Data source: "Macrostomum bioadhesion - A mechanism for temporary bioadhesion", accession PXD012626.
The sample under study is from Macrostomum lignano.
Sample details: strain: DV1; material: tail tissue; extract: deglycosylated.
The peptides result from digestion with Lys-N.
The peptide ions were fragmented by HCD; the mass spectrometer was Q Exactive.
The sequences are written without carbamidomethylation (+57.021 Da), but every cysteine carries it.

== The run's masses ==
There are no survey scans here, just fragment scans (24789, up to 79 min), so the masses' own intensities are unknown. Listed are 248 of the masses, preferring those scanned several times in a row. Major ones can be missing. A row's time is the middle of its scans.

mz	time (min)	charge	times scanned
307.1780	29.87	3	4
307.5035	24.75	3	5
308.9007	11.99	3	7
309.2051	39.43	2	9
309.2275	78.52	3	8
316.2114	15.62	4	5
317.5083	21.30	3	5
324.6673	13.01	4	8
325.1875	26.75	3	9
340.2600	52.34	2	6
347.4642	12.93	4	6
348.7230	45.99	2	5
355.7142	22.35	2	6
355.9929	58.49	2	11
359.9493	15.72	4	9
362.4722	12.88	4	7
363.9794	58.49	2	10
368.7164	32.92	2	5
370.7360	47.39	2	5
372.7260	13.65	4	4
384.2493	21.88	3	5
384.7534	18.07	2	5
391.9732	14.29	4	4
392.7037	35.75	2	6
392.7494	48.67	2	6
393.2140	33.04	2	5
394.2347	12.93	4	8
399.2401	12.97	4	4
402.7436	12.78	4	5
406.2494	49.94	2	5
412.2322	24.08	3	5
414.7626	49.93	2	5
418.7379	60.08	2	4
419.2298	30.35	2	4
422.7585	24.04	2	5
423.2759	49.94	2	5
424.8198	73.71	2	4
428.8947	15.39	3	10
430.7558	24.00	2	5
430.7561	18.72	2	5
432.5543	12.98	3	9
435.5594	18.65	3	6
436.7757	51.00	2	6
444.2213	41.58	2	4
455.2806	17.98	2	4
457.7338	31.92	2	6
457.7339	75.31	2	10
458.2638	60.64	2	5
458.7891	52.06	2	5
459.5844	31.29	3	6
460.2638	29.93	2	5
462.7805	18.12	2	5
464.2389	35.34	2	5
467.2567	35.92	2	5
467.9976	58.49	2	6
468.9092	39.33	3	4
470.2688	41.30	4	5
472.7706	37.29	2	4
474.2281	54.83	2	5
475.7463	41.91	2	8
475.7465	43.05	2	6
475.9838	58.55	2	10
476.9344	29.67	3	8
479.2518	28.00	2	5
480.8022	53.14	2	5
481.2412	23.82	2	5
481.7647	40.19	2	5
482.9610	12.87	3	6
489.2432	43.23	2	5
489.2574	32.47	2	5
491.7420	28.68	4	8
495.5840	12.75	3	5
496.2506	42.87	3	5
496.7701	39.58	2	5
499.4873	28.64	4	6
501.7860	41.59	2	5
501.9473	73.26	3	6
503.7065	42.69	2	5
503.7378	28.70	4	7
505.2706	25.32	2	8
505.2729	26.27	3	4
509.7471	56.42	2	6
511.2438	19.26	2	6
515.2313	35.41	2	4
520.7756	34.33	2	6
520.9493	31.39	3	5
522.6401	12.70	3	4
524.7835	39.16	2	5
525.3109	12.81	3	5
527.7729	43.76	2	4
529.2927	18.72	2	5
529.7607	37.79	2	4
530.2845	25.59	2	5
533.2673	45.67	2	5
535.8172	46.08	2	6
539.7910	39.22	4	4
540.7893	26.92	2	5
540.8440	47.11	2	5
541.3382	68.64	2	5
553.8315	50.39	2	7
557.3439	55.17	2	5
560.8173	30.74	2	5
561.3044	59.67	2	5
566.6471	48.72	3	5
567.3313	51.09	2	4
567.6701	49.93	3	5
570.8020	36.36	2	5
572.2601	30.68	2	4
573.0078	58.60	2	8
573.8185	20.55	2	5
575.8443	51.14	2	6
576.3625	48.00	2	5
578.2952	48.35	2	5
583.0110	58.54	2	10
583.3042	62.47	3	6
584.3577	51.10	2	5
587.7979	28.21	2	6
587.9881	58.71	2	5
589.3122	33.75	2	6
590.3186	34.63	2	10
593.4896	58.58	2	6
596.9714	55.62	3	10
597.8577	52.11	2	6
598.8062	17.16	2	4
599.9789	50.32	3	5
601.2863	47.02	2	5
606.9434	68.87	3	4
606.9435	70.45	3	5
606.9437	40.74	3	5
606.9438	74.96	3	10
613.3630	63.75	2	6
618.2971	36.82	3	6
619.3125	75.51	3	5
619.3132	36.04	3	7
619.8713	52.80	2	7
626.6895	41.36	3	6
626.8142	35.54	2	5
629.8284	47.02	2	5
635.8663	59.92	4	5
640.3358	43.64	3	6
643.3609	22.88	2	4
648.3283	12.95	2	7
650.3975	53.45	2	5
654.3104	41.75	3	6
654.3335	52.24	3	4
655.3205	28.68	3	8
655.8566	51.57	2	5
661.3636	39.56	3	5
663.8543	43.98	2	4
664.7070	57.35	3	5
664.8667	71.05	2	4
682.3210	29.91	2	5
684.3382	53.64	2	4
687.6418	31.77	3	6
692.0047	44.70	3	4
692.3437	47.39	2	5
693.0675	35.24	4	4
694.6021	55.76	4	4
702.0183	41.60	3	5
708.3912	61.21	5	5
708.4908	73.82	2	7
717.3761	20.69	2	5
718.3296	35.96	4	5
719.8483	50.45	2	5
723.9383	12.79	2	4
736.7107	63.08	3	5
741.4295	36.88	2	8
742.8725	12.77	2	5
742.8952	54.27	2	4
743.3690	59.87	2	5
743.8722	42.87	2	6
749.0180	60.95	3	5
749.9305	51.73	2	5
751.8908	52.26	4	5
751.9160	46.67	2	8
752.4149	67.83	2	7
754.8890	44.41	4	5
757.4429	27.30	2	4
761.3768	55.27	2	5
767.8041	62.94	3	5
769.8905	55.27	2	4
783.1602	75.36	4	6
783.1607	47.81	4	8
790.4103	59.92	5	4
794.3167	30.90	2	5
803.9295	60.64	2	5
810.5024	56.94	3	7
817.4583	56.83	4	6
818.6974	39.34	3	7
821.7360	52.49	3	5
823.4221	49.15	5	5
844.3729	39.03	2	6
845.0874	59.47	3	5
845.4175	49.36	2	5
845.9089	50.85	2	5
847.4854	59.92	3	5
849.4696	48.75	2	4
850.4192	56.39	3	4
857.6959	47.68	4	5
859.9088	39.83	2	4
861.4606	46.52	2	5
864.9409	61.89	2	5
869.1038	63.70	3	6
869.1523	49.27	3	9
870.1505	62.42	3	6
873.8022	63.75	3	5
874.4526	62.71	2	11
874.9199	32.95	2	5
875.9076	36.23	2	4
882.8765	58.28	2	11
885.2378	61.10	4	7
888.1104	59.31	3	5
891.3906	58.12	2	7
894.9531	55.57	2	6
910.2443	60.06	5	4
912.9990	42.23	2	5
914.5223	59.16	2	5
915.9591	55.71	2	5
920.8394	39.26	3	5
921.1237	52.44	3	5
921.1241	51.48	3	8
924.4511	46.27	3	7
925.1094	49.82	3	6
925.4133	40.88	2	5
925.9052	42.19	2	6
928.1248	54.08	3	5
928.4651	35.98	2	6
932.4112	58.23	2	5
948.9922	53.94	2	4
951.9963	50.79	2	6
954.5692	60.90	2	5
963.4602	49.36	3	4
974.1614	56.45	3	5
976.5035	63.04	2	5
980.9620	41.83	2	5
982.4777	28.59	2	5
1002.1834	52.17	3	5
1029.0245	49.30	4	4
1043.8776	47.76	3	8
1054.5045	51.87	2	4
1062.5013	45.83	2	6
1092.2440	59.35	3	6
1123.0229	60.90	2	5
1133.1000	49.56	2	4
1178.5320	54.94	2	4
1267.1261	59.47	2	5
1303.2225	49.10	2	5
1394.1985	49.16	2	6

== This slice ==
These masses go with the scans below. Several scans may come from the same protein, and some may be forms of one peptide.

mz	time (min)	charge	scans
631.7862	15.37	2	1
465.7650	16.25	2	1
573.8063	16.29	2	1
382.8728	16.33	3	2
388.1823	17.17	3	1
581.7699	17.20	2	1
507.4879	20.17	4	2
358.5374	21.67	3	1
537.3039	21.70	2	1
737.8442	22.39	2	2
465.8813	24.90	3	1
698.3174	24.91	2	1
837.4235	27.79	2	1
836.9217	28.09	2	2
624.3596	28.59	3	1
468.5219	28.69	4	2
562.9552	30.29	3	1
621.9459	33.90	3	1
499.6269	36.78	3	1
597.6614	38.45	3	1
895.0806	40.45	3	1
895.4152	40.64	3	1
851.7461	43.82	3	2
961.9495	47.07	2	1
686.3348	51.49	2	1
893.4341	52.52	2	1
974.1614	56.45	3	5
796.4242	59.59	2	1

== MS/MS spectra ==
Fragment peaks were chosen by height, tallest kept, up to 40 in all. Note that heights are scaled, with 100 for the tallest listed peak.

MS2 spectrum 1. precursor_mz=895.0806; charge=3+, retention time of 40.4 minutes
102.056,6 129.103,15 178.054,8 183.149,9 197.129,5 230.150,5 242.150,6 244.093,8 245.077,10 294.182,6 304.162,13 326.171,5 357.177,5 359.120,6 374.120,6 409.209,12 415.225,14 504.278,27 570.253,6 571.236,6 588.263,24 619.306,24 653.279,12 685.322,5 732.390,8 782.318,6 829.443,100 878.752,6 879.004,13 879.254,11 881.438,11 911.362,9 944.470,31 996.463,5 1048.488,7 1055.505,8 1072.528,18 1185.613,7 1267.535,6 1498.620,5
Peptide call: TKDNEPPVDEDEELQDPIDSIRE
Probability correct: 99%
Also possible: none
From: Cytochrome b-c1 complex subunit 6 (BOX15_Mlig008739g1, A0A267FHK4)
Matched peaks: 102.06 immonium E; 197.13 internal-PV; 230.15 b2; 242.15 internal-LQ; 244.09 internal-NE; 245.08 internal-DE; 294.18 internal-PPV; 304.16 y2; 326.17 internal-DPI; 357.18 internal-LQD; 359.12 internal-DNE; 374.12 internal-EDE; 409.21 internal-PPVD; 415.23 y7²⁺; 504.28 y4; 570.25 b5-H2O; 571.24 b5-NH3; 588.26 b5; 619.31 y5; 653.28 internal-PPVDED; 685.32 b6; 732.39 y6; 829.44 y7; 881.44 b8; 944.47 y8; 996.46 b9; 1048.49 y18²⁺; 1055.51 y9-NH3; 1072.53 y9; 1185.61 y10; 1498.62 b13

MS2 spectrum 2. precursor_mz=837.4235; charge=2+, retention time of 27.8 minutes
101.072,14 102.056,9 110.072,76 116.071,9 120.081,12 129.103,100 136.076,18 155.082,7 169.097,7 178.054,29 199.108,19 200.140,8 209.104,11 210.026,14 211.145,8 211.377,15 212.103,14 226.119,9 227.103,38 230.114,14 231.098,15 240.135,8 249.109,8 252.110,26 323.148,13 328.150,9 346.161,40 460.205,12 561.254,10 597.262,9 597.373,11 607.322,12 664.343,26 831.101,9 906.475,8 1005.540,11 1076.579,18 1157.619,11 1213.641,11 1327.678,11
Peptide call: KASGNYATLVAHNPET with an M+1 precursor
Probability correct: 90%
Also possible: none
From: a variant or close relative of Large ribosomal subunit protein uL2 (A0A1I8GTW6)
Matched peaks: 102.06 y1-H2O; 110.07 immonium H; 136.08 immonium Y; 199.11 internal-PE-CO; 200.14 b2; 209.10 internal-AH; 212.10 internal-NP; 227.10 internal-PE; 231.10 y2-H2O; 249.11 y2; 252.11 internal-HN; 323.15 internal-AHN; 328.15 y3-H2O; 346.16 y3; 460.21 y4; 597.26 y5; 607.32 b12²⁺; 664.34 b13²⁺; 906.48 b9; 1005.54 b10; 1076.58 b11; 1213.64 b12; 1327.68 b13

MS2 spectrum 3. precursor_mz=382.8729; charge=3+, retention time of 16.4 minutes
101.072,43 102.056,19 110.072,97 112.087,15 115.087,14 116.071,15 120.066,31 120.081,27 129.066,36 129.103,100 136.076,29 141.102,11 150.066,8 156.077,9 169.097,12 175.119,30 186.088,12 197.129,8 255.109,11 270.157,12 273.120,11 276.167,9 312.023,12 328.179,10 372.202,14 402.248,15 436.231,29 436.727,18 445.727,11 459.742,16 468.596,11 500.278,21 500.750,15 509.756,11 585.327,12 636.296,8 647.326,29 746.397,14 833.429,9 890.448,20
Peptide call: KGAGSVFRSHT
Probability correct: 99%
Also possible: none
From: Large ribosomal subunit protein uL2 (A0A1I8GTW6)
Matched peaks: 102.06 y1-H2O; 110.07 immonium H; 112.09 immonium R-NH3; 120.07 y1; 120.08 immonium F; 129.07 y2²⁺; 169.10 b2-NH3; 186.09 internal-GAG; 273.12 internal-GAGS; 436.73 y8-H2O²⁺; 445.73 y8²⁺; 500.28 b6; 500.75 y10-H2O²⁺; 509.76 y10²⁺; 647.33 y5; 746.40 y6; 833.43 y7; 890.45 y8

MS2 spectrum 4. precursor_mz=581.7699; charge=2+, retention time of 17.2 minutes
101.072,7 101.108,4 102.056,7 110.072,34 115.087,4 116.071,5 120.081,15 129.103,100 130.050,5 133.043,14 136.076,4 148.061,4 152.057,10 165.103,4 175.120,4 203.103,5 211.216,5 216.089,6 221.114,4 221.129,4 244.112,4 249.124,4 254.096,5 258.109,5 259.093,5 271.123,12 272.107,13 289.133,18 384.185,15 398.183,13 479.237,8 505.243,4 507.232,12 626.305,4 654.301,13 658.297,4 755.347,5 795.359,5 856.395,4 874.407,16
Peptide call: KCPANSHFTT
Probability correct: 90%
Also possible: none
From: VWFA domain-containing protein (BOX15_Mlig022224g1, A0A267GJ37)
Matched peaks: 101.11 a1; 102.06 y1-H2O; 110.07 immonium H; 120.08 immonium F; 133.04 immonium C(cam); 203.10 y2-H2O; 221.11 y2; 271.12 b2-H2O; 272.11 b2-NH3; 289.13 b2; 398.18 b7²⁺; 505.24 y4; 507.23 internal-PANSH; 654.30 internal-PANSHF; 658.30 b6; 795.36 b7; 856.40 y8-H2O; 874.41 y8

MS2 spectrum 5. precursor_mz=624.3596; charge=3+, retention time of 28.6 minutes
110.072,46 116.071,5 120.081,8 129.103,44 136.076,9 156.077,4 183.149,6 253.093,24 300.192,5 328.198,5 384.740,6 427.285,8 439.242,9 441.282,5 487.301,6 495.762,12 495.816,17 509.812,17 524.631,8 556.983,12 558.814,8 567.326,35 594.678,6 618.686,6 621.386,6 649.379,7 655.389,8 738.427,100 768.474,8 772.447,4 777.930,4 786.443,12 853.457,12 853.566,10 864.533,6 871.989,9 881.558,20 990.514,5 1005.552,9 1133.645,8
Peptide call: KGVVRDIIHDPGRGAPLA
Probability correct: 90%
Also possible: none
From: Large ribosomal subunit protein uL2 (A0A1I8GTW6)
Matched peaks: 110.07 immonium H; 253.09 internal-HD; 300.19 y3; 328.20 b6²⁺; 384.74 b7²⁺; 439.24 internal-PGRGA; 441.28 b8²⁺; 495.76 y10²⁺; 509.81 b9²⁺; 558.81 b10-NH3²⁺; 567.33 b10²⁺; 618.69 precursor-NH3³⁺; 655.39 b6; 738.43 y8; 768.47 b7; 777.93 b15-NH3²⁺; 786.44 b15²⁺; 853.46 y9; 853.57 a8; 864.53 b8-NH3; 871.99 y17²⁺; 881.56 b8; 990.51 y10; 1133.65 b10

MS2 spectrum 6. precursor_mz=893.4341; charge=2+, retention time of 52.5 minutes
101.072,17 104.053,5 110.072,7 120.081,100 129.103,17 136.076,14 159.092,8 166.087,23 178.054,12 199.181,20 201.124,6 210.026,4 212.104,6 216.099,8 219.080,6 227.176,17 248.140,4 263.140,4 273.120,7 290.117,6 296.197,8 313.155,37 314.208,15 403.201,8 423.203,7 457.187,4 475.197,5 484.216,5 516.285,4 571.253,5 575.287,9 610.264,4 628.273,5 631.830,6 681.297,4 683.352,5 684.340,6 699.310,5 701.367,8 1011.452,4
Peptide call: no confident match

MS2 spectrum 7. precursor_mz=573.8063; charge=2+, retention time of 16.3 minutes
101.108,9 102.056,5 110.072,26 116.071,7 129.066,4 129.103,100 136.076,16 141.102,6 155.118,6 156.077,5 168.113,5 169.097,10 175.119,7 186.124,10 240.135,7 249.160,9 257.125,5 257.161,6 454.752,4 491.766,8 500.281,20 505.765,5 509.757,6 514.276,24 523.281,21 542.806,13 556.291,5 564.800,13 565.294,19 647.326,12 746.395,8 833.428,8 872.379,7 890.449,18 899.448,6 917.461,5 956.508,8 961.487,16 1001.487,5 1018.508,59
The same neutral mass as scan 3, at another charge and at about the same time. Recurring here: scan 3's b6, y5, y6, y7, y8 and y10²⁺.
Peptide call: KGAGSVFRSHT
Probability correct: 99%
Also possible: none
From: Large ribosomal subunit protein uL2 (A0A1I8GTW6)
Matched peaks: 101.11 a1; 102.06 y1-H2O; 110.07 immonium H; 129.07 internal-GA; 168.11 b2-H2O; 169.10 b2-NH3; 186.12 b2; 240.14 b3-NH3; 257.13 y2; 257.16 b3; 500.28 b6; 505.77 b10-NH3²⁺; 509.76 y10²⁺; 514.28 b10²⁺; 564.80 precursor-H2O²⁺; 565.29 precursor-NH3²⁺; 647.33 y5; 746.40 y6; 833.43 y7; 890.45 y8; 961.49 y9; 1001.49 y10-NH3; 1018.51 y10

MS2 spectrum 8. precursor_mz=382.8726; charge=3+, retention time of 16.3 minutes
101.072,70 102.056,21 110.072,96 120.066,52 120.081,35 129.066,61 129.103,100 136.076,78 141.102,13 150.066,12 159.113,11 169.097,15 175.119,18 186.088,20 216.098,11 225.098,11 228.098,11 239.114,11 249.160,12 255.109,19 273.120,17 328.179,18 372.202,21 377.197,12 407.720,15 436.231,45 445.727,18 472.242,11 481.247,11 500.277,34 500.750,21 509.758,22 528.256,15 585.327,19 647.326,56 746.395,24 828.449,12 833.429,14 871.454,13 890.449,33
The same precursor as scan 3 and at about the same time. Shared peaks include that scan's y1, y2²⁺, y5, y6, y7, y8, y8²⁺ and y10²⁺.
Peptide call: KGAGSVFRSHT
Probability correct: 99%
Also possible: none
From: Large ribosomal subunit protein uL2 (A0A1I8GTW6)
Matched peaks: 102.06 y1-H2O; 110.07 immonium H; 120.07 y1; 120.08 immonium F; 129.07 y2²⁺; 169.10 b2-NH3; 186.09 internal-GAG; 216.10 internal-AGS; 225.10 internal-SH; 239.11 y2-H2O; 273.12 internal-GAGS; 377.20 precursor-NH3³⁺; 445.73 y8²⁺; 472.24 y9-H2O²⁺; 481.25 y9²⁺; 500.75 y10-H2O²⁺; 509.76 y10²⁺; 647.33 y5; 746.40 y6; 833.43 y7; 890.45 y8

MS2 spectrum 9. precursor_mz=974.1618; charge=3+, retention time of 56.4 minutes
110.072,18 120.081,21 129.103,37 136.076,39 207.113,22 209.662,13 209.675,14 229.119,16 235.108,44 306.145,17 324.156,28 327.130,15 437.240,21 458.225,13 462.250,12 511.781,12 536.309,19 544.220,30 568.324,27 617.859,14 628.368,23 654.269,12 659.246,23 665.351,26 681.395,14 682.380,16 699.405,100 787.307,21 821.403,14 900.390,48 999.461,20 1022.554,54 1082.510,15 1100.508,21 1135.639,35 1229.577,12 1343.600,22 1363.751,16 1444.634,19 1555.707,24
Peptide call: KLADSIAPPEIVEITDQTVLQDHCLD
Probability correct: 50%
Also possible: KLADSIAPPEIVELTDQTVLQDHCLD (confidence 50%)
From: protein disulfide-isomerase (BOX15_Mlig030607g2, A0A267FNX4)
Matched peaks for the first candidate: 110.07 immonium H; 229.12 y2-H2O; 306.15 internal-PPE-H2O; 324.16 internal-PPE; 437.24 internal-PPEI; 458.23 internal-ITDQ; 511.78 b10²⁺; 536.31 internal-PPEIV; 544.22 y4; 568.32 b11²⁺; 617.86 b12²⁺; 628.37 b6; 659.25 y5; 665.35 internal-PPEIVE; 681.40 b7-H2O; 682.38 b13²⁺; 699.41 b7; 787.31 y6; 900.39 y7; 999.46 y8; 1022.55 b10; 1100.51 y9; 1135.64 b11; 1343.60 y11; 1363.75 b13; 1444.63 y12

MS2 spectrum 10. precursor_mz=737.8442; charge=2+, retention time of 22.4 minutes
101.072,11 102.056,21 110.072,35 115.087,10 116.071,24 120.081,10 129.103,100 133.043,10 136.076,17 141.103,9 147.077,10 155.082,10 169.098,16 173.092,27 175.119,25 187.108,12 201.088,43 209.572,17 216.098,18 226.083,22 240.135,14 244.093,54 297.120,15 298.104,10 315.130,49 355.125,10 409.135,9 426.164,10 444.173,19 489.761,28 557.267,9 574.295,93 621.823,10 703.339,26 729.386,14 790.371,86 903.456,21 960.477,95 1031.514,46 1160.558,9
Peptide call: not identified

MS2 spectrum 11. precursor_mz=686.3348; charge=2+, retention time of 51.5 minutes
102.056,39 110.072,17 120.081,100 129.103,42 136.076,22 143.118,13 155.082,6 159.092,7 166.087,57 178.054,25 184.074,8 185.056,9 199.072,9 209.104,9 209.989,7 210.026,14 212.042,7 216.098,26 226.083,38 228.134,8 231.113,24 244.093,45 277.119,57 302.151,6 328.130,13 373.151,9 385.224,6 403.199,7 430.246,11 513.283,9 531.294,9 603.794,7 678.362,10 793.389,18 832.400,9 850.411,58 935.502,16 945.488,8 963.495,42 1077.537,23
Peptide call: KGPFTFDGINEF
Probability correct: 99%
Also possible: none
From: protein disulfide-isomerase (BOX15_Mlig030607g2, A0A267FNX4)
Matched peaks: 102.06 immonium E; 120.08 immonium F; 155.08 internal-GP; 166.09 y1; 216.10 internal-NE-CO; 226.08 internal-NE-H2O; 228.13 internal-IN; 244.09 internal-NE; 277.12 y2-H2O; 302.15 internal-GPF; 403.20 internal-GPFT; 430.25 b4; 513.28 b5-H2O; 531.29 b5; 603.79 b11²⁺; 678.36 b6; 793.39 b7; 832.40 b8-H2O; 850.41 b8; 935.50 a9; 945.49 b9-H2O; 963.50 b9; 1077.54 b10

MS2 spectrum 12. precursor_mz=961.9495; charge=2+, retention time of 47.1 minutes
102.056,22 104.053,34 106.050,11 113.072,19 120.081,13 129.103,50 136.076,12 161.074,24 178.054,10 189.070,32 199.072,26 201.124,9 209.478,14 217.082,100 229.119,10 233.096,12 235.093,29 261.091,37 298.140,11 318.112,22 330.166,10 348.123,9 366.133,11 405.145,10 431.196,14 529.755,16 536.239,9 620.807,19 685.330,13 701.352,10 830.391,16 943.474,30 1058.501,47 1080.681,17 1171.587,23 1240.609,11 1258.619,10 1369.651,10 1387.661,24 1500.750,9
Peptide call: KITQDDEIDLSELGMES
Probability correct: 99%
Also possible: none
From: protein disulfide-isomerase (BOX15_Mlig030607g2, A0A267FNX4)
Matched peaks: 102.06 immonium E; 104.05 immonium M; 106.05 y1; 161.07 internal-GM-CO; 189.07 internal-GM; 201.12 internal-LS; 217.08 y2-H2O; 229.12 internal-ID; 233.10 internal-ME-CO; 235.09 y2; 261.09 internal-ME; 318.11 internal-GME; 330.17 internal-LSE; 348.12 y3-H2O; 366.13 y3; 405.15 y4-H2O; 431.20 internal-ELGM; 529.76 b9²⁺; 536.24 y5; 620.81 b11-H2O²⁺; 685.33 b12-H2O²⁺; 701.35 b6; 830.39 b7; 943.47 b8; 1058.50 b9; 1171.59 b10; 1240.61 b11-H2O; 1258.62 b11; 1369.65 b12-H2O; 1387.66 b12; 1500.75 b13

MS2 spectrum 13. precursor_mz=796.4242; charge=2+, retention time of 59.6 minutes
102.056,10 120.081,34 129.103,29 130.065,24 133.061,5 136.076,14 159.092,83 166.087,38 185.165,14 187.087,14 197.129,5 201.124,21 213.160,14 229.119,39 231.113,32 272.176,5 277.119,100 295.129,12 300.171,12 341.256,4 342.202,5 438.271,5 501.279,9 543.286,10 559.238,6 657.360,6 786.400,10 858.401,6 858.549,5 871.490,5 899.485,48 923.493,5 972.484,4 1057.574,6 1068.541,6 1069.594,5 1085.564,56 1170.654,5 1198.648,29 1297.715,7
Peptide call: KVLNSDELWLVEF
Probability correct: 99%
Also possible: none
From: protein disulfide-isomerase (BOX15_Mlig030607g2, A0A267FNX4)
Matched peaks: 102.06 immonium E; 120.08 immonium F; 159.09 immonium W; 166.09 y1; 185.17 internal-VL-CO; 201.12 internal-VE-CO; 213.16 internal-VL; 229.12 internal-VE; 272.18 internal-LW-CO; 277.12 y2-H2O; 295.13 y2; 300.17 internal-LW; 341.26 b3; 342.20 internal-LVE; 438.27 b4-NH3; 543.29 b9²⁺; 657.36 b6; 786.40 b7; 871.49 a8; 899.49 b8; 1057.57 a9; 1068.54 b9-NH3; 1085.56 b9; 1170.65 a10; 1198.65 b10; 1297.72 b11

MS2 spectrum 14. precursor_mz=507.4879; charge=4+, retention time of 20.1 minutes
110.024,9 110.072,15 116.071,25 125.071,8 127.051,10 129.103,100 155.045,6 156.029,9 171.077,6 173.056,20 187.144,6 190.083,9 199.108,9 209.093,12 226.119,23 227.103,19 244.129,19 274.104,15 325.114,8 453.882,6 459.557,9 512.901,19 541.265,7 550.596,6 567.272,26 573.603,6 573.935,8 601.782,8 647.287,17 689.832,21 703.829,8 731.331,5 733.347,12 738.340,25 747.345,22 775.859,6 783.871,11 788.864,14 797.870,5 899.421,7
Peptide call: no reliable match

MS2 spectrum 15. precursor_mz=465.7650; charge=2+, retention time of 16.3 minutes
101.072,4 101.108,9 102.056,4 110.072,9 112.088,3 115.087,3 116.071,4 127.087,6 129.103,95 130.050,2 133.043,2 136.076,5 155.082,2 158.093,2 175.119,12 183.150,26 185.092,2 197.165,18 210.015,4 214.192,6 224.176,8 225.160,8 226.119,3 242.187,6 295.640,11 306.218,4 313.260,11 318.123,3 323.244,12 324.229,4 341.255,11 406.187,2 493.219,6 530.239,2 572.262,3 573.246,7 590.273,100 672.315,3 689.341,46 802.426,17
Peptide call: KIVPSACR
Probability correct: 99%
Also possible: none
From: Large ribosomal subunit protein uL2 (A0A1I8GTW6)
Matched peaks: 101.11 a1; 112.09 immonium R-NH3; 133.04 immonium C(cam); 158.09 y1-NH3; 175.12 y1; 185.09 internal-PS; 214.19 a2; 224.18 b2-H2O; 225.16 b2-NH3; 242.19 b2; 295.64 y5²⁺; 313.26 a3; 318.12 y2-NH3; 323.24 b3-H2O; 324.23 b3-NH3; 341.26 b3; 406.19 y3; 493.22 y4; 572.26 y5-H2O; 573.25 y5-NH3; 590.27 y5; 672.32 y6-NH3; 689.34 y6; 802.43 y7

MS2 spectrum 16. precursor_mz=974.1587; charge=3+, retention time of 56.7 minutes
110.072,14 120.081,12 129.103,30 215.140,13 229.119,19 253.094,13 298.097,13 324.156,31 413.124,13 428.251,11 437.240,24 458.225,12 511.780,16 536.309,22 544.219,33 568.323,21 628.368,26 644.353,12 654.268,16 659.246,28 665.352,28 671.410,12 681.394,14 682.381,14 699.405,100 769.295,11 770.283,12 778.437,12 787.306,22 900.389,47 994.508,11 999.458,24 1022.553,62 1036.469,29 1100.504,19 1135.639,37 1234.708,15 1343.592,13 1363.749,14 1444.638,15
Peptide call: KLADSIAPPEIVEITDQTVLQDHCLD
Probability correct: 50%
Also possible: KLADSIAPPEIVELTDQTVLQDHCLD (confidence 50%)
From: protein disulfide-isomerase (BOX15_Mlig030607g2, A0A267FNX4)
Matched peaks for the first candidate: 110.07 immonium H; 215.14 internal-IT; 229.12 y2-H2O; 253.09 internal-DH; 298.10 internal-HC; 324.16 internal-PPE; 413.12 internal-DHC; 428.25 b4; 437.24 internal-PPEI; 458.23 internal-ITDQ; 511.78 b10²⁺; 536.31 internal-PPEIV; 544.22 y4; 568.32 b11²⁺; 628.37 b6; 659.25 y5; 665.35 internal-PPEIVE; 671.41 a7; 681.39 b7-H2O; 682.38 b13²⁺; 699.41 b7; 769.30 y6-H2O; 770.28 y6-NH3; 787.31 y6; 900.39 y7; 999.46 y8; 1022.55 b10; 1100.50 y9; 1135.64 b11; 1234.71 b12; 1343.59 y11; 1363.75 b13; 1444.64 y12

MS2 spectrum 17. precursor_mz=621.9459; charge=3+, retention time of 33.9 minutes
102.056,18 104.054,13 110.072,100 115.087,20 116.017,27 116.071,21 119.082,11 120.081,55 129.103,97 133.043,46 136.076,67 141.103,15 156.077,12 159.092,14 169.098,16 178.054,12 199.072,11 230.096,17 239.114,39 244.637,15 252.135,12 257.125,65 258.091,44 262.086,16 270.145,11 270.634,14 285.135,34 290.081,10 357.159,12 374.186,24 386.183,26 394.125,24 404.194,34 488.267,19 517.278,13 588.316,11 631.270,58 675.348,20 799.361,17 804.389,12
Peptide call: KMNPCPATCESAIFHT
Probability correct: 99%
Also possible: none
From: VWFA domain-containing protein (BOX15_Mlig022224g1, A0A267GJ37)
Matched peaks: 102.06 y1-H2O; 104.05 immonium M; 110.07 immonium H; 120.08 immonium F; 133.04 immonium C(cam); 141.10 internal-PA-CO; 169.10 internal-PA; 230.10 internal-PC-CO; 239.11 y2-H2O; 252.14 internal-PAT-H2O; 257.13 y2; 258.09 internal-PC; 262.09 internal-TC; 270.15 internal-PAT; 285.14 internal-FH; 290.08 internal-CE; 357.16 b3-NH3; 374.19 b3; 386.18 y3-H2O; 404.19 y3; 517.28 y4; 588.32 y5; 631.27 b5; 675.35 y6; 799.36 b7; 804.39 y7

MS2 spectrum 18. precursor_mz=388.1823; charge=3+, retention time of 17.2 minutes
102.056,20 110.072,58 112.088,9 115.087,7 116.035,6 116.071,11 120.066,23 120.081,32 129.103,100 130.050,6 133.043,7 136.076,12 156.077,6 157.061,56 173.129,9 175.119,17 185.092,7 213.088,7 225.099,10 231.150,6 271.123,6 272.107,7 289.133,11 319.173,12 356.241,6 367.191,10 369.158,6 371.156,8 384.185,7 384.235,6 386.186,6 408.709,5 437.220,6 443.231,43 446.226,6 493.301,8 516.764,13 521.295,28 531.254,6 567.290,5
Peptide call: KCPANSHFTT
Probability correct: 90%
Also possible: none
From: VWFA domain-containing protein (BOX15_Mlig022224g1, A0A267GJ37)
Matched peaks: 102.06 y1-H2O; 110.07 immonium H; 120.07 y1; 120.08 immonium F; 133.04 immonium C(cam); 271.12 b2-H2O; 272.11 b2-NH3; 289.13 b2; 369.16 b3-NH3; 386.19 b3

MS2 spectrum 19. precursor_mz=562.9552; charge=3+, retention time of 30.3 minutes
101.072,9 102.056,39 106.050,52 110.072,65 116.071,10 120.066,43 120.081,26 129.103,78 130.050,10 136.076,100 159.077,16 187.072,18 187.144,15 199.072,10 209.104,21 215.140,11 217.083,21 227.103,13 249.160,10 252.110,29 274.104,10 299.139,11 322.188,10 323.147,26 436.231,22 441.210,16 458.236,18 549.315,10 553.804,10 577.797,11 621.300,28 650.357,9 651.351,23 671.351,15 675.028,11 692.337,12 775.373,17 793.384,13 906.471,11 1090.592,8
Peptide call: KASGNYATLIAHNPET
Probability correct: 99%
Also possible: none
From: Large ribosomal subunit protein uL2 (A0A1I8GTW6)
Matched peaks: 102.06 y1-H2O; 110.07 immonium H; 120.07 y1; 136.08 immonium Y; 159.08 internal-AS; 187.14 internal-TL-CO; 209.10 internal-AH; 215.14 internal-TL; 227.10 internal-PE; 252.11 internal-HN; 299.14 y5²⁺; 322.19 internal-IAH; 323.15 internal-AHN; 436.23 internal-IAHN; 441.21 b5-NH3; 458.24 b5; 621.30 b6; 671.35 b13²⁺; 692.34 b7; 775.37 b8-H2O; 793.38 b8; 906.47 b9; 1090.59 b11

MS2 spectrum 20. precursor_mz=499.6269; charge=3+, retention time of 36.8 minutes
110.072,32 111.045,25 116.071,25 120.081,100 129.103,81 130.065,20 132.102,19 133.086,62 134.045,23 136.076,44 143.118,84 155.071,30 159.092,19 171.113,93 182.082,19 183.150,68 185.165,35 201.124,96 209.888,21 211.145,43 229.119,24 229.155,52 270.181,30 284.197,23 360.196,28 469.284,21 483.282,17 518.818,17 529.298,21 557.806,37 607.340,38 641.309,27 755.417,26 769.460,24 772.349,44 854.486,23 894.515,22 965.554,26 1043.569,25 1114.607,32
Peptide call: IGIVAGGGRIDKPIM
Probability correct: 90%
Also possible: none
From: Large ribosomal subunit protein uL2 (A0A1I8GTW6)
Matched peaks: 143.12 a2; 171.11 b2; 270.18 internal-GIV; 284.20 b3; 360.20 y3; 557.81 y11²⁺; 607.34 y12²⁺; 854.49 y7-H2O; 1043.57 y10; 1114.61 y11

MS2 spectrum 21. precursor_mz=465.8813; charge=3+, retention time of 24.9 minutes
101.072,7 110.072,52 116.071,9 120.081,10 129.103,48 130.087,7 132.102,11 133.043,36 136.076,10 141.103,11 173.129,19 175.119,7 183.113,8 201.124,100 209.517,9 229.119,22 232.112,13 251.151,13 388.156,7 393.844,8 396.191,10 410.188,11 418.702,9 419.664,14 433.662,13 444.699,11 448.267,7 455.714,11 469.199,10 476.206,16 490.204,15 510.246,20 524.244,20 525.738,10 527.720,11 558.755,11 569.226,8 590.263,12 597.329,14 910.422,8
Peptide call: DLLHCRDHCVA
Probability correct: 80%
Also possible: none
From: Cytochrome b-c1 complex subunit 6 (BOX15_Mlig008739g1, A0A267FHK4), if the peptide is right
Matched peaks: 110.07 immonium H; 133.04 immonium C(cam); 201.12 a2; 229.12 b2; 455.71 b7²⁺; 524.24 b8²⁺; 527.72 y8²⁺; 569.23 internal-HCRD; 910.42 b7

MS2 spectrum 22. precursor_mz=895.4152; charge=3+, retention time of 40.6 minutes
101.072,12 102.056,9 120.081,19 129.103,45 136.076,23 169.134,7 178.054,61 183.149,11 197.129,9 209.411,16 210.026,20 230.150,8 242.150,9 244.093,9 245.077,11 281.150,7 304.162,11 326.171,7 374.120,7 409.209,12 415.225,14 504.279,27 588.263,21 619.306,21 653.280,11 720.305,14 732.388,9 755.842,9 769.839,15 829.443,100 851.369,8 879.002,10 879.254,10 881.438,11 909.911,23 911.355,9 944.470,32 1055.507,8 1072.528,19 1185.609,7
Peptide call: TKDNEPPVDEDEELQDPIDSIRE with an M+1 precursor
Probability correct: 99%
Also possible: none
From: Cytochrome b-c1 complex subunit 6 (BOX15_Mlig008739g1, A0A267FHK4)
Matched peaks: 101.07 immonium Q; 102.06 immonium E; 169.13 internal-PV-CO; 197.13 internal-PV; 230.15 b2; 242.15 internal-LQ; 244.09 internal-NE; 245.08 internal-DE; 304.16 y2; 326.17 internal-DPI; 374.12 internal-EDE; 409.21 internal-PPVD; 415.23 y7²⁺; 504.28 y4; 588.26 b5; 619.31 y5; 653.28 internal-PPVDED; 732.39 y6; 829.44 y7; 881.44 b8; 944.47 y8; 1055.51 y9-NH3; 1072.53 y9; 1185.61 y10

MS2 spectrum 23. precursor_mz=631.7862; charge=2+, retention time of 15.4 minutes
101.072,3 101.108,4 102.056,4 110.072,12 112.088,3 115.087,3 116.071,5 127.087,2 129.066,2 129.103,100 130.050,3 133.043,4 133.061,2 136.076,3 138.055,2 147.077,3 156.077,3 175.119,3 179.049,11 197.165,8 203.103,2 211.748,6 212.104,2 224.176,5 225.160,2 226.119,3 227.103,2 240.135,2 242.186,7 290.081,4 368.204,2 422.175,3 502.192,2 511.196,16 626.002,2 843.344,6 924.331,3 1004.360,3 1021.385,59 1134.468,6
Peptide call: KLPNREGCEC
Probability correct: 90%
Also possible: none
From: VWFA domain-containing protein (BOX15_Mlig022224g1, A0A267GJ37)
Matched peaks: 101.11 a1; 102.06 immonium E; 112.09 immonium R-NH3; 133.04 immonium C(cam); 179.05 y1; 224.18 b2-H2O; 225.16 b2-NH3; 242.19 b2; 290.08 y2-H2O; 368.20 internal-PNR; 502.19 y8-H2O²⁺; 511.20 y8²⁺; 924.33 y7; 1004.36 y8-NH3; 1021.39 y8; 1134.47 y9

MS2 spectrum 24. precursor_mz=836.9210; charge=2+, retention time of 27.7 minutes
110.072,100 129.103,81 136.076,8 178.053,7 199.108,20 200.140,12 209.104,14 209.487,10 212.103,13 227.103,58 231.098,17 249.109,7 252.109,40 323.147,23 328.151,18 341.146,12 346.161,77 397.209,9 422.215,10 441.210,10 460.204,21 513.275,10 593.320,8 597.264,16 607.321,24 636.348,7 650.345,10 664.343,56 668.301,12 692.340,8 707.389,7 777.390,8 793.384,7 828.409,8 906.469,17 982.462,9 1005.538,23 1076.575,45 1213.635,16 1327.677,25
Peptide call: KASGNYATLVAHNPET
Probability correct: 99%
Also possible: none
From: a variant or close relative of Large ribosomal subunit protein uL2 (A0A1I8GTW6)
Matched peaks: 110.07 immonium H; 136.08 immonium Y; 199.11 internal-PE-CO; 200.14 b2; 209.10 internal-AH; 212.10 internal-NP; 227.10 internal-PE; 231.10 y2-H2O; 249.11 y2; 252.11 internal-HN; 323.15 internal-AHN; 328.15 y3-H2O; 341.15 internal-NPE; 346.16 y3; 422.22 internal-VAHN; 441.21 b5-NH3; 460.20 y4; 597.26 y5; 607.32 b12²⁺; 664.34 b13²⁺; 668.30 y6; 692.34 b7; 777.39 b15²⁺; 793.38 b8; 828.41 precursor-NH3²⁺; 906.47 b9; 1005.54 b10; 1076.58 b11; 1213.64 b12; 1327.68 b13

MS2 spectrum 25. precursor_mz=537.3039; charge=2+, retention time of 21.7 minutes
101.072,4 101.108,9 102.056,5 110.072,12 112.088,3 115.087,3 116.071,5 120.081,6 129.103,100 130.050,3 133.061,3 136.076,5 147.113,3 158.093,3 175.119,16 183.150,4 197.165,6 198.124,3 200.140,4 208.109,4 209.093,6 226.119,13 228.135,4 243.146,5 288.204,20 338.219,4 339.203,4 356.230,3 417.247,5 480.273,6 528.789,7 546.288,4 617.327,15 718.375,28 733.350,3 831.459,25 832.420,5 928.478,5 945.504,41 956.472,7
Peptide call: KNLTAEELR
Probability correct: 99%
Also possible: none
From: Uncharacterized protein (BOX15_Mlig010225g2, A0A267F3Z1)
Matched peaks: 101.11 a1; 102.06 immonium E; 112.09 immonium R-NH3; 158.09 y1-NH3; 175.12 y1; 200.14 internal-NL-CO; 226.12 b2-NH3; 228.14 internal-NL; 243.15 b2; 288.20 y2; 338.22 b3-H2O; 339.20 b3-NH3; 356.23 b3; 417.25 y3; 528.79 precursor-NH3²⁺; 546.29 y4; 617.33 y5; 718.38 y6; 831.46 y7; 928.48 y8-NH3; 945.50 y8

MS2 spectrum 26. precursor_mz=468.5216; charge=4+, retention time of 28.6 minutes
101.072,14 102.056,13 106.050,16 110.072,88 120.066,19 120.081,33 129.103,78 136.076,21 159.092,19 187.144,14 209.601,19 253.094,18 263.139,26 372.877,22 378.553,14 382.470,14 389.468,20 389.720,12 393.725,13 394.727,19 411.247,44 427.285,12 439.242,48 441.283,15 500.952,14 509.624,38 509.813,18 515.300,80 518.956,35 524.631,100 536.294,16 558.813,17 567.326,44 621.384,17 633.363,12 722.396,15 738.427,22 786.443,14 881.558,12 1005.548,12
Same neutral mass as scan 5, in a different charge state and at about the same time. The peaks in common include that scan's b8, b8²⁺, b9²⁺, b10²⁺, b15²⁺ and y8.
Peptide call: KGVVRDIIHDPGRGAPLA
Probability correct: 90%
Also possible: none
From: Large ribosomal subunit protein uL2 (A0A1I8GTW6)
Matched peaks: 110.07 immonium H; 378.55 b10³⁺; 439.24 internal-PGRGA; 441.28 b8²⁺; 500.95 b14³⁺; 509.81 b9²⁺; 524.63 b15³⁺; 536.29 internal-PGRGAP; 558.81 b10-NH3²⁺; 567.33 b10²⁺; 738.43 y8; 786.44 b15²⁺; 881.56 b8

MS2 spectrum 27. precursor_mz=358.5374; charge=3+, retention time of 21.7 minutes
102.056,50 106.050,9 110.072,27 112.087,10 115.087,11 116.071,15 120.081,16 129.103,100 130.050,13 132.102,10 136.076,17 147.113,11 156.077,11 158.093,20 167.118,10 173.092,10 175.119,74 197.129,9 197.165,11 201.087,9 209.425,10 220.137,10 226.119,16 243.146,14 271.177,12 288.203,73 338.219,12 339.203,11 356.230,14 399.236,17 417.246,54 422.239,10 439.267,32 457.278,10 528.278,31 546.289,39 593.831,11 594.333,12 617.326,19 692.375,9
Same neutral mass as scan 25, at another charge and at about the same time. Shared peaks include that scan's b2, b3, y1, y2, y3, y4 and y5.
Peptide call: KNLTAEELR
Probability correct: 99%
Also possible: none
From: Uncharacterized protein (BOX15_Mlig010225g2, A0A267F3Z1)
Matched peaks: 102.06 immonium E; 112.09 immonium R-NH3; 158.09 y1-NH3; 173.09 internal-TA; 175.12 y1; 201.09 internal-AE; 220.14 b4-H2O²⁺; 226.12 b2-NH3; 243.15 b2; 271.18 y2-NH3; 288.20 y2; 338.22 b3-H2O; 339.20 b3-NH3; 356.23 b3; 399.24 y3-H2O; 417.25 y3; 439.27 b4-H2O; 457.28 b4; 528.28 y4-H2O; 546.29 y4; 617.33 y5

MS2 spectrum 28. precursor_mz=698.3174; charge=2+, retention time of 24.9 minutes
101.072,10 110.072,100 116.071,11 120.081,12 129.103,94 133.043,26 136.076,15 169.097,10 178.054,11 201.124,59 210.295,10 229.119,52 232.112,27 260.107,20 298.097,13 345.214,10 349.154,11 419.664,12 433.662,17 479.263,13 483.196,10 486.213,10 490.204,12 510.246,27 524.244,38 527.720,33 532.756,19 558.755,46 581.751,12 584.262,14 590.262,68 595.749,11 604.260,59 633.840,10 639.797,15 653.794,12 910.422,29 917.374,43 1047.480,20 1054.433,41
Peptide call: DLLHCRDHCVA
Probability correct: 99%
Also possible: none
From: Cytochrome b-c1 complex subunit 6 (BOX15_Mlig008739g1, A0A267FHK4)
Matched peaks: 110.07 immonium H; 133.04 immonium C(cam); 201.12 a2; 229.12 b2; 232.11 internal-CV-CO; 260.11 internal-CV; 298.10 internal-HC; 349.15 y3; 479.26 b4; 486.21 y4; 524.24 b8²⁺; 527.72 y8²⁺; 584.26 y9²⁺; 595.75 b9-NH3²⁺; 604.26 b9²⁺; 653.79 b10²⁺; 910.42 b7; 917.37 y7; 1047.48 b8; 1054.43 y8

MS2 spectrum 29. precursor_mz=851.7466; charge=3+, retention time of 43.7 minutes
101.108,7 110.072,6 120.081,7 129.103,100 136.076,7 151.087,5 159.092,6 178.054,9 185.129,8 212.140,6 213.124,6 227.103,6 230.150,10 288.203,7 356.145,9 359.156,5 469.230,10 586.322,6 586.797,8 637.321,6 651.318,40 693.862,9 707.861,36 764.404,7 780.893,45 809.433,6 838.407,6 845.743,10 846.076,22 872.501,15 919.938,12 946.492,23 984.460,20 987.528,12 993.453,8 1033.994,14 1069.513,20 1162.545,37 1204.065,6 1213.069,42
Peptide call: KTGEAVEYDGGRTSDDIVRWALD
Probability correct: 90%
Also possible: none
From: protein disulfide-isomerase (BOX15_Mlig030607g2, A0A267FNX4)
Matched peaks: 101.11 a1; 136.08 immonium Y; 159.09 immonium W; 185.13 internal-AL; 212.14 b2-H2O; 213.12 b2-NH3; 230.15 b2; 359.16 internal-TGEA; 586.32 b6; 780.89 y14²⁺; 838.41 y15²⁺; 845.74 precursor-H2O³⁺; 846.08 precursor-NH3³⁺; 872.50 y7; 919.94 y16²⁺; 984.46 y17²⁺; 987.53 y8; 993.45 b9; 1033.99 y18²⁺; 1069.51 y19²⁺; 1162.55 y21²⁺; 1204.07 y22-H2O²⁺; 1213.07 y22²⁺

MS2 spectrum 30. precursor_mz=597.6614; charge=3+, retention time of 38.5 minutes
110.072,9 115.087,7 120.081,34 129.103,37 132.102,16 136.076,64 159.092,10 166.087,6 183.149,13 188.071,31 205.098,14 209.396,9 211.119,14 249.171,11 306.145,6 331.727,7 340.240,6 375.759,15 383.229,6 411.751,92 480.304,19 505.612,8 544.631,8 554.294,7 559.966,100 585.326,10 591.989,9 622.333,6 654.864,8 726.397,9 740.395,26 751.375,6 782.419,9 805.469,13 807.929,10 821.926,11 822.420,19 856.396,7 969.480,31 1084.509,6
Peptide call: ARLRPIDFAERNGYI
Probability correct: 99%
Also possible: none
From: Large ribosomal subunit protein uL2 (A0A1I8GTW6)
Matched peaks: 120.08 immonium F; 132.10 y1; 136.08 immonium Y; 211.12 b2-NH3; 249.17 b4²⁺; 411.75 b7²⁺; 480.30 b4-NH3; 585.33 b10²⁺; 591.99 precursor-NH3³⁺; 622.33 y5; 654.86 b11-NH3²⁺; 740.40 b13-NH3²⁺; 751.38 y6; 782.42 y13²⁺; 805.47 b7-NH3; 821.93 b14-NH3²⁺; 822.42 y7; 969.48 y8; 1084.51 y9

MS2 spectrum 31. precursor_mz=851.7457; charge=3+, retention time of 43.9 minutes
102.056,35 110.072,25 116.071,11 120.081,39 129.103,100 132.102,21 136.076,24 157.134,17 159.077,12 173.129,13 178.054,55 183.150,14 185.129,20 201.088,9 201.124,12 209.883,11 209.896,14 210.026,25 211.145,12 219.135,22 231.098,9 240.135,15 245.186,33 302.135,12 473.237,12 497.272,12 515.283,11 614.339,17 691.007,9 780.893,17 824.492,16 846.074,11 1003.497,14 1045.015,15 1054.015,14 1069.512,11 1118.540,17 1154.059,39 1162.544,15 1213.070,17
The same precursor as scan 29 and at about the same time. Recurring here: scan 29's y14²⁺, y19²⁺, y21²⁺ and y22²⁺.
Peptide call: KTGEAVEYDGGRTSDDIVRWALD
Probability correct: 90%
Also possible: none
From: protein disulfide-isomerase (BOX15_Mlig030607g2, A0A267FNX4)
Matched peaks: 102.06 immonium E; 136.08 immonium Y; 780.89 y14²⁺; 846.07 precursor-NH3³⁺; 1069.51 y19²⁺; 1118.54 b20²⁺; 1154.06 b21²⁺; 1162.54 y21²⁺; 1213.07 y22²⁺

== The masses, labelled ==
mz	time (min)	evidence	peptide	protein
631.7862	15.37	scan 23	KLPNREGCEC	VWFA domain-containing protein (A0A267GJ37)
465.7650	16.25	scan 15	KIVPSACR	Large ribosomal subunit protein uL2 (A0A1I8GTW6)
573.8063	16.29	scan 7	KGAGSVFRSHT	Large ribosomal subunit protein uL2 (A0A1I8GTW6)
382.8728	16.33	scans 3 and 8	KGAGSVFRSHT	Large ribosomal subunit protein uL2 (A0A1I8GTW6)
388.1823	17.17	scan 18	KCPANSHFTT	VWFA domain-containing protein (A0A267GJ37)
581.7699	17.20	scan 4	KCPANSHFTT	VWFA domain-containing protein (A0A267GJ37)
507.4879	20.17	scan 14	not assigned	-
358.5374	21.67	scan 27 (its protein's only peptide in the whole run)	KNLTAEELR	Uncharacterized protein (A0A267F3Z1) (rests on one peptide)
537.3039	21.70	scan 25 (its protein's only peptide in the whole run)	KNLTAEELR	Uncharacterized protein (A0A267F3Z1) (rests on one peptide)
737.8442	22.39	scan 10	not assigned	-
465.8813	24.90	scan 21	DLLHCRDHCVA (uncertain)	Cytochrome b-c1 complex subunit 6 (A0A267FHK4), if the peptide is right
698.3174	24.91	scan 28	DLLHCRDHCVA	Cytochrome b-c1 complex subunit 6 (A0A267FHK4)
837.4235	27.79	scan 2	KASGNYATLVAHNPET with an M+1 precursor	a variant or close relative of Large ribosomal subunit protein uL2 (A0A1I8GTW6)
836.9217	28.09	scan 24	KASGNYATLVAHNPET	a variant or close relative of Large ribosomal subunit protein uL2 (A0A1I8GTW6)
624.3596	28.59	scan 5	KGVVRDIIHDPGRGAPLA	Large ribosomal subunit protein uL2 (A0A1I8GTW6)
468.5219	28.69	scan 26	KGVVRDIIHDPGRGAPLA	Large ribosomal subunit protein uL2 (A0A1I8GTW6)
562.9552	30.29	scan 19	KASGNYATLIAHNPET	Large ribosomal subunit protein uL2 (A0A1I8GTW6)
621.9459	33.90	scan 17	KMNPCPATCESAIFHT	VWFA domain-containing protein (A0A267GJ37)
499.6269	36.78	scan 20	IGIVAGGGRIDKPIM	Large ribosomal subunit protein uL2 (A0A1I8GTW6)
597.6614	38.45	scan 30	ARLRPIDFAERNGYI	Large ribosomal subunit protein uL2 (A0A1I8GTW6)
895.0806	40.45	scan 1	TKDNEPPVDEDEELQDPIDSIRE	Cytochrome b-c1 complex subunit 6 (A0A267FHK4)
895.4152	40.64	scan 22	TKDNEPPVDEDEELQDPIDSIRE with an M+1 precursor	Cytochrome b-c1 complex subunit 6 (A0A267FHK4)
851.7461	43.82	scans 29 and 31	KTGEAVEYDGGRTSDDIVRWALD	protein disulfide-isomerase (A0A267FNX4)
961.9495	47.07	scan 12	KITQDDEIDLSELGMES	protein disulfide-isomerase (A0A267FNX4)
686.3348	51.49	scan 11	KGPFTFDGINEF	protein disulfide-isomerase (A0A267FNX4)
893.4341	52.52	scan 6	not assigned	-
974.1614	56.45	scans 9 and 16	KLADSIAPPEIVEITDQTVLQDHCLD (I or L uncertain)	protein disulfide-isomerase (A0A267FNX4)
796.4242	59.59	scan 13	KVLNSDELWLVEF	protein disulfide-isomerase (A0A267FNX4)

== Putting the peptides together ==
- Scans 1, 22 and 28: 2 peptides of Cytochrome b-c1 complex subunit 6 (BOX15_Mlig008739g1, A0A267FHK4). These scans cover residues 2-24 and 62-72 of its 80 residues. Scan 21 may belong here too.
- Scans 2, 3, 5, 7, 8, 15, 19, 20, 24, 26 and 30: 7 peptides of Large ribosomal subunit protein uL2 (A0A1I8GTW6) or of its close relatives.
- Scans 4, 17, 18 and 23: 3 peptides of VWFA domain-containing protein (BOX15_Mlig022224g1, A0A267GJ37). These scans cover residues 1023-1048 and 1054-1063 of its 4112 residues.
- Scans 9, 11, 12, 13, 16, 29 and 31: 5 peptides of protein disulfide-isomerase (BOX15_Mlig030607g2, A0A267FNX4). These scans cover residues 77-89, 278-326, 407-418 and 452-468 of its 472 residues.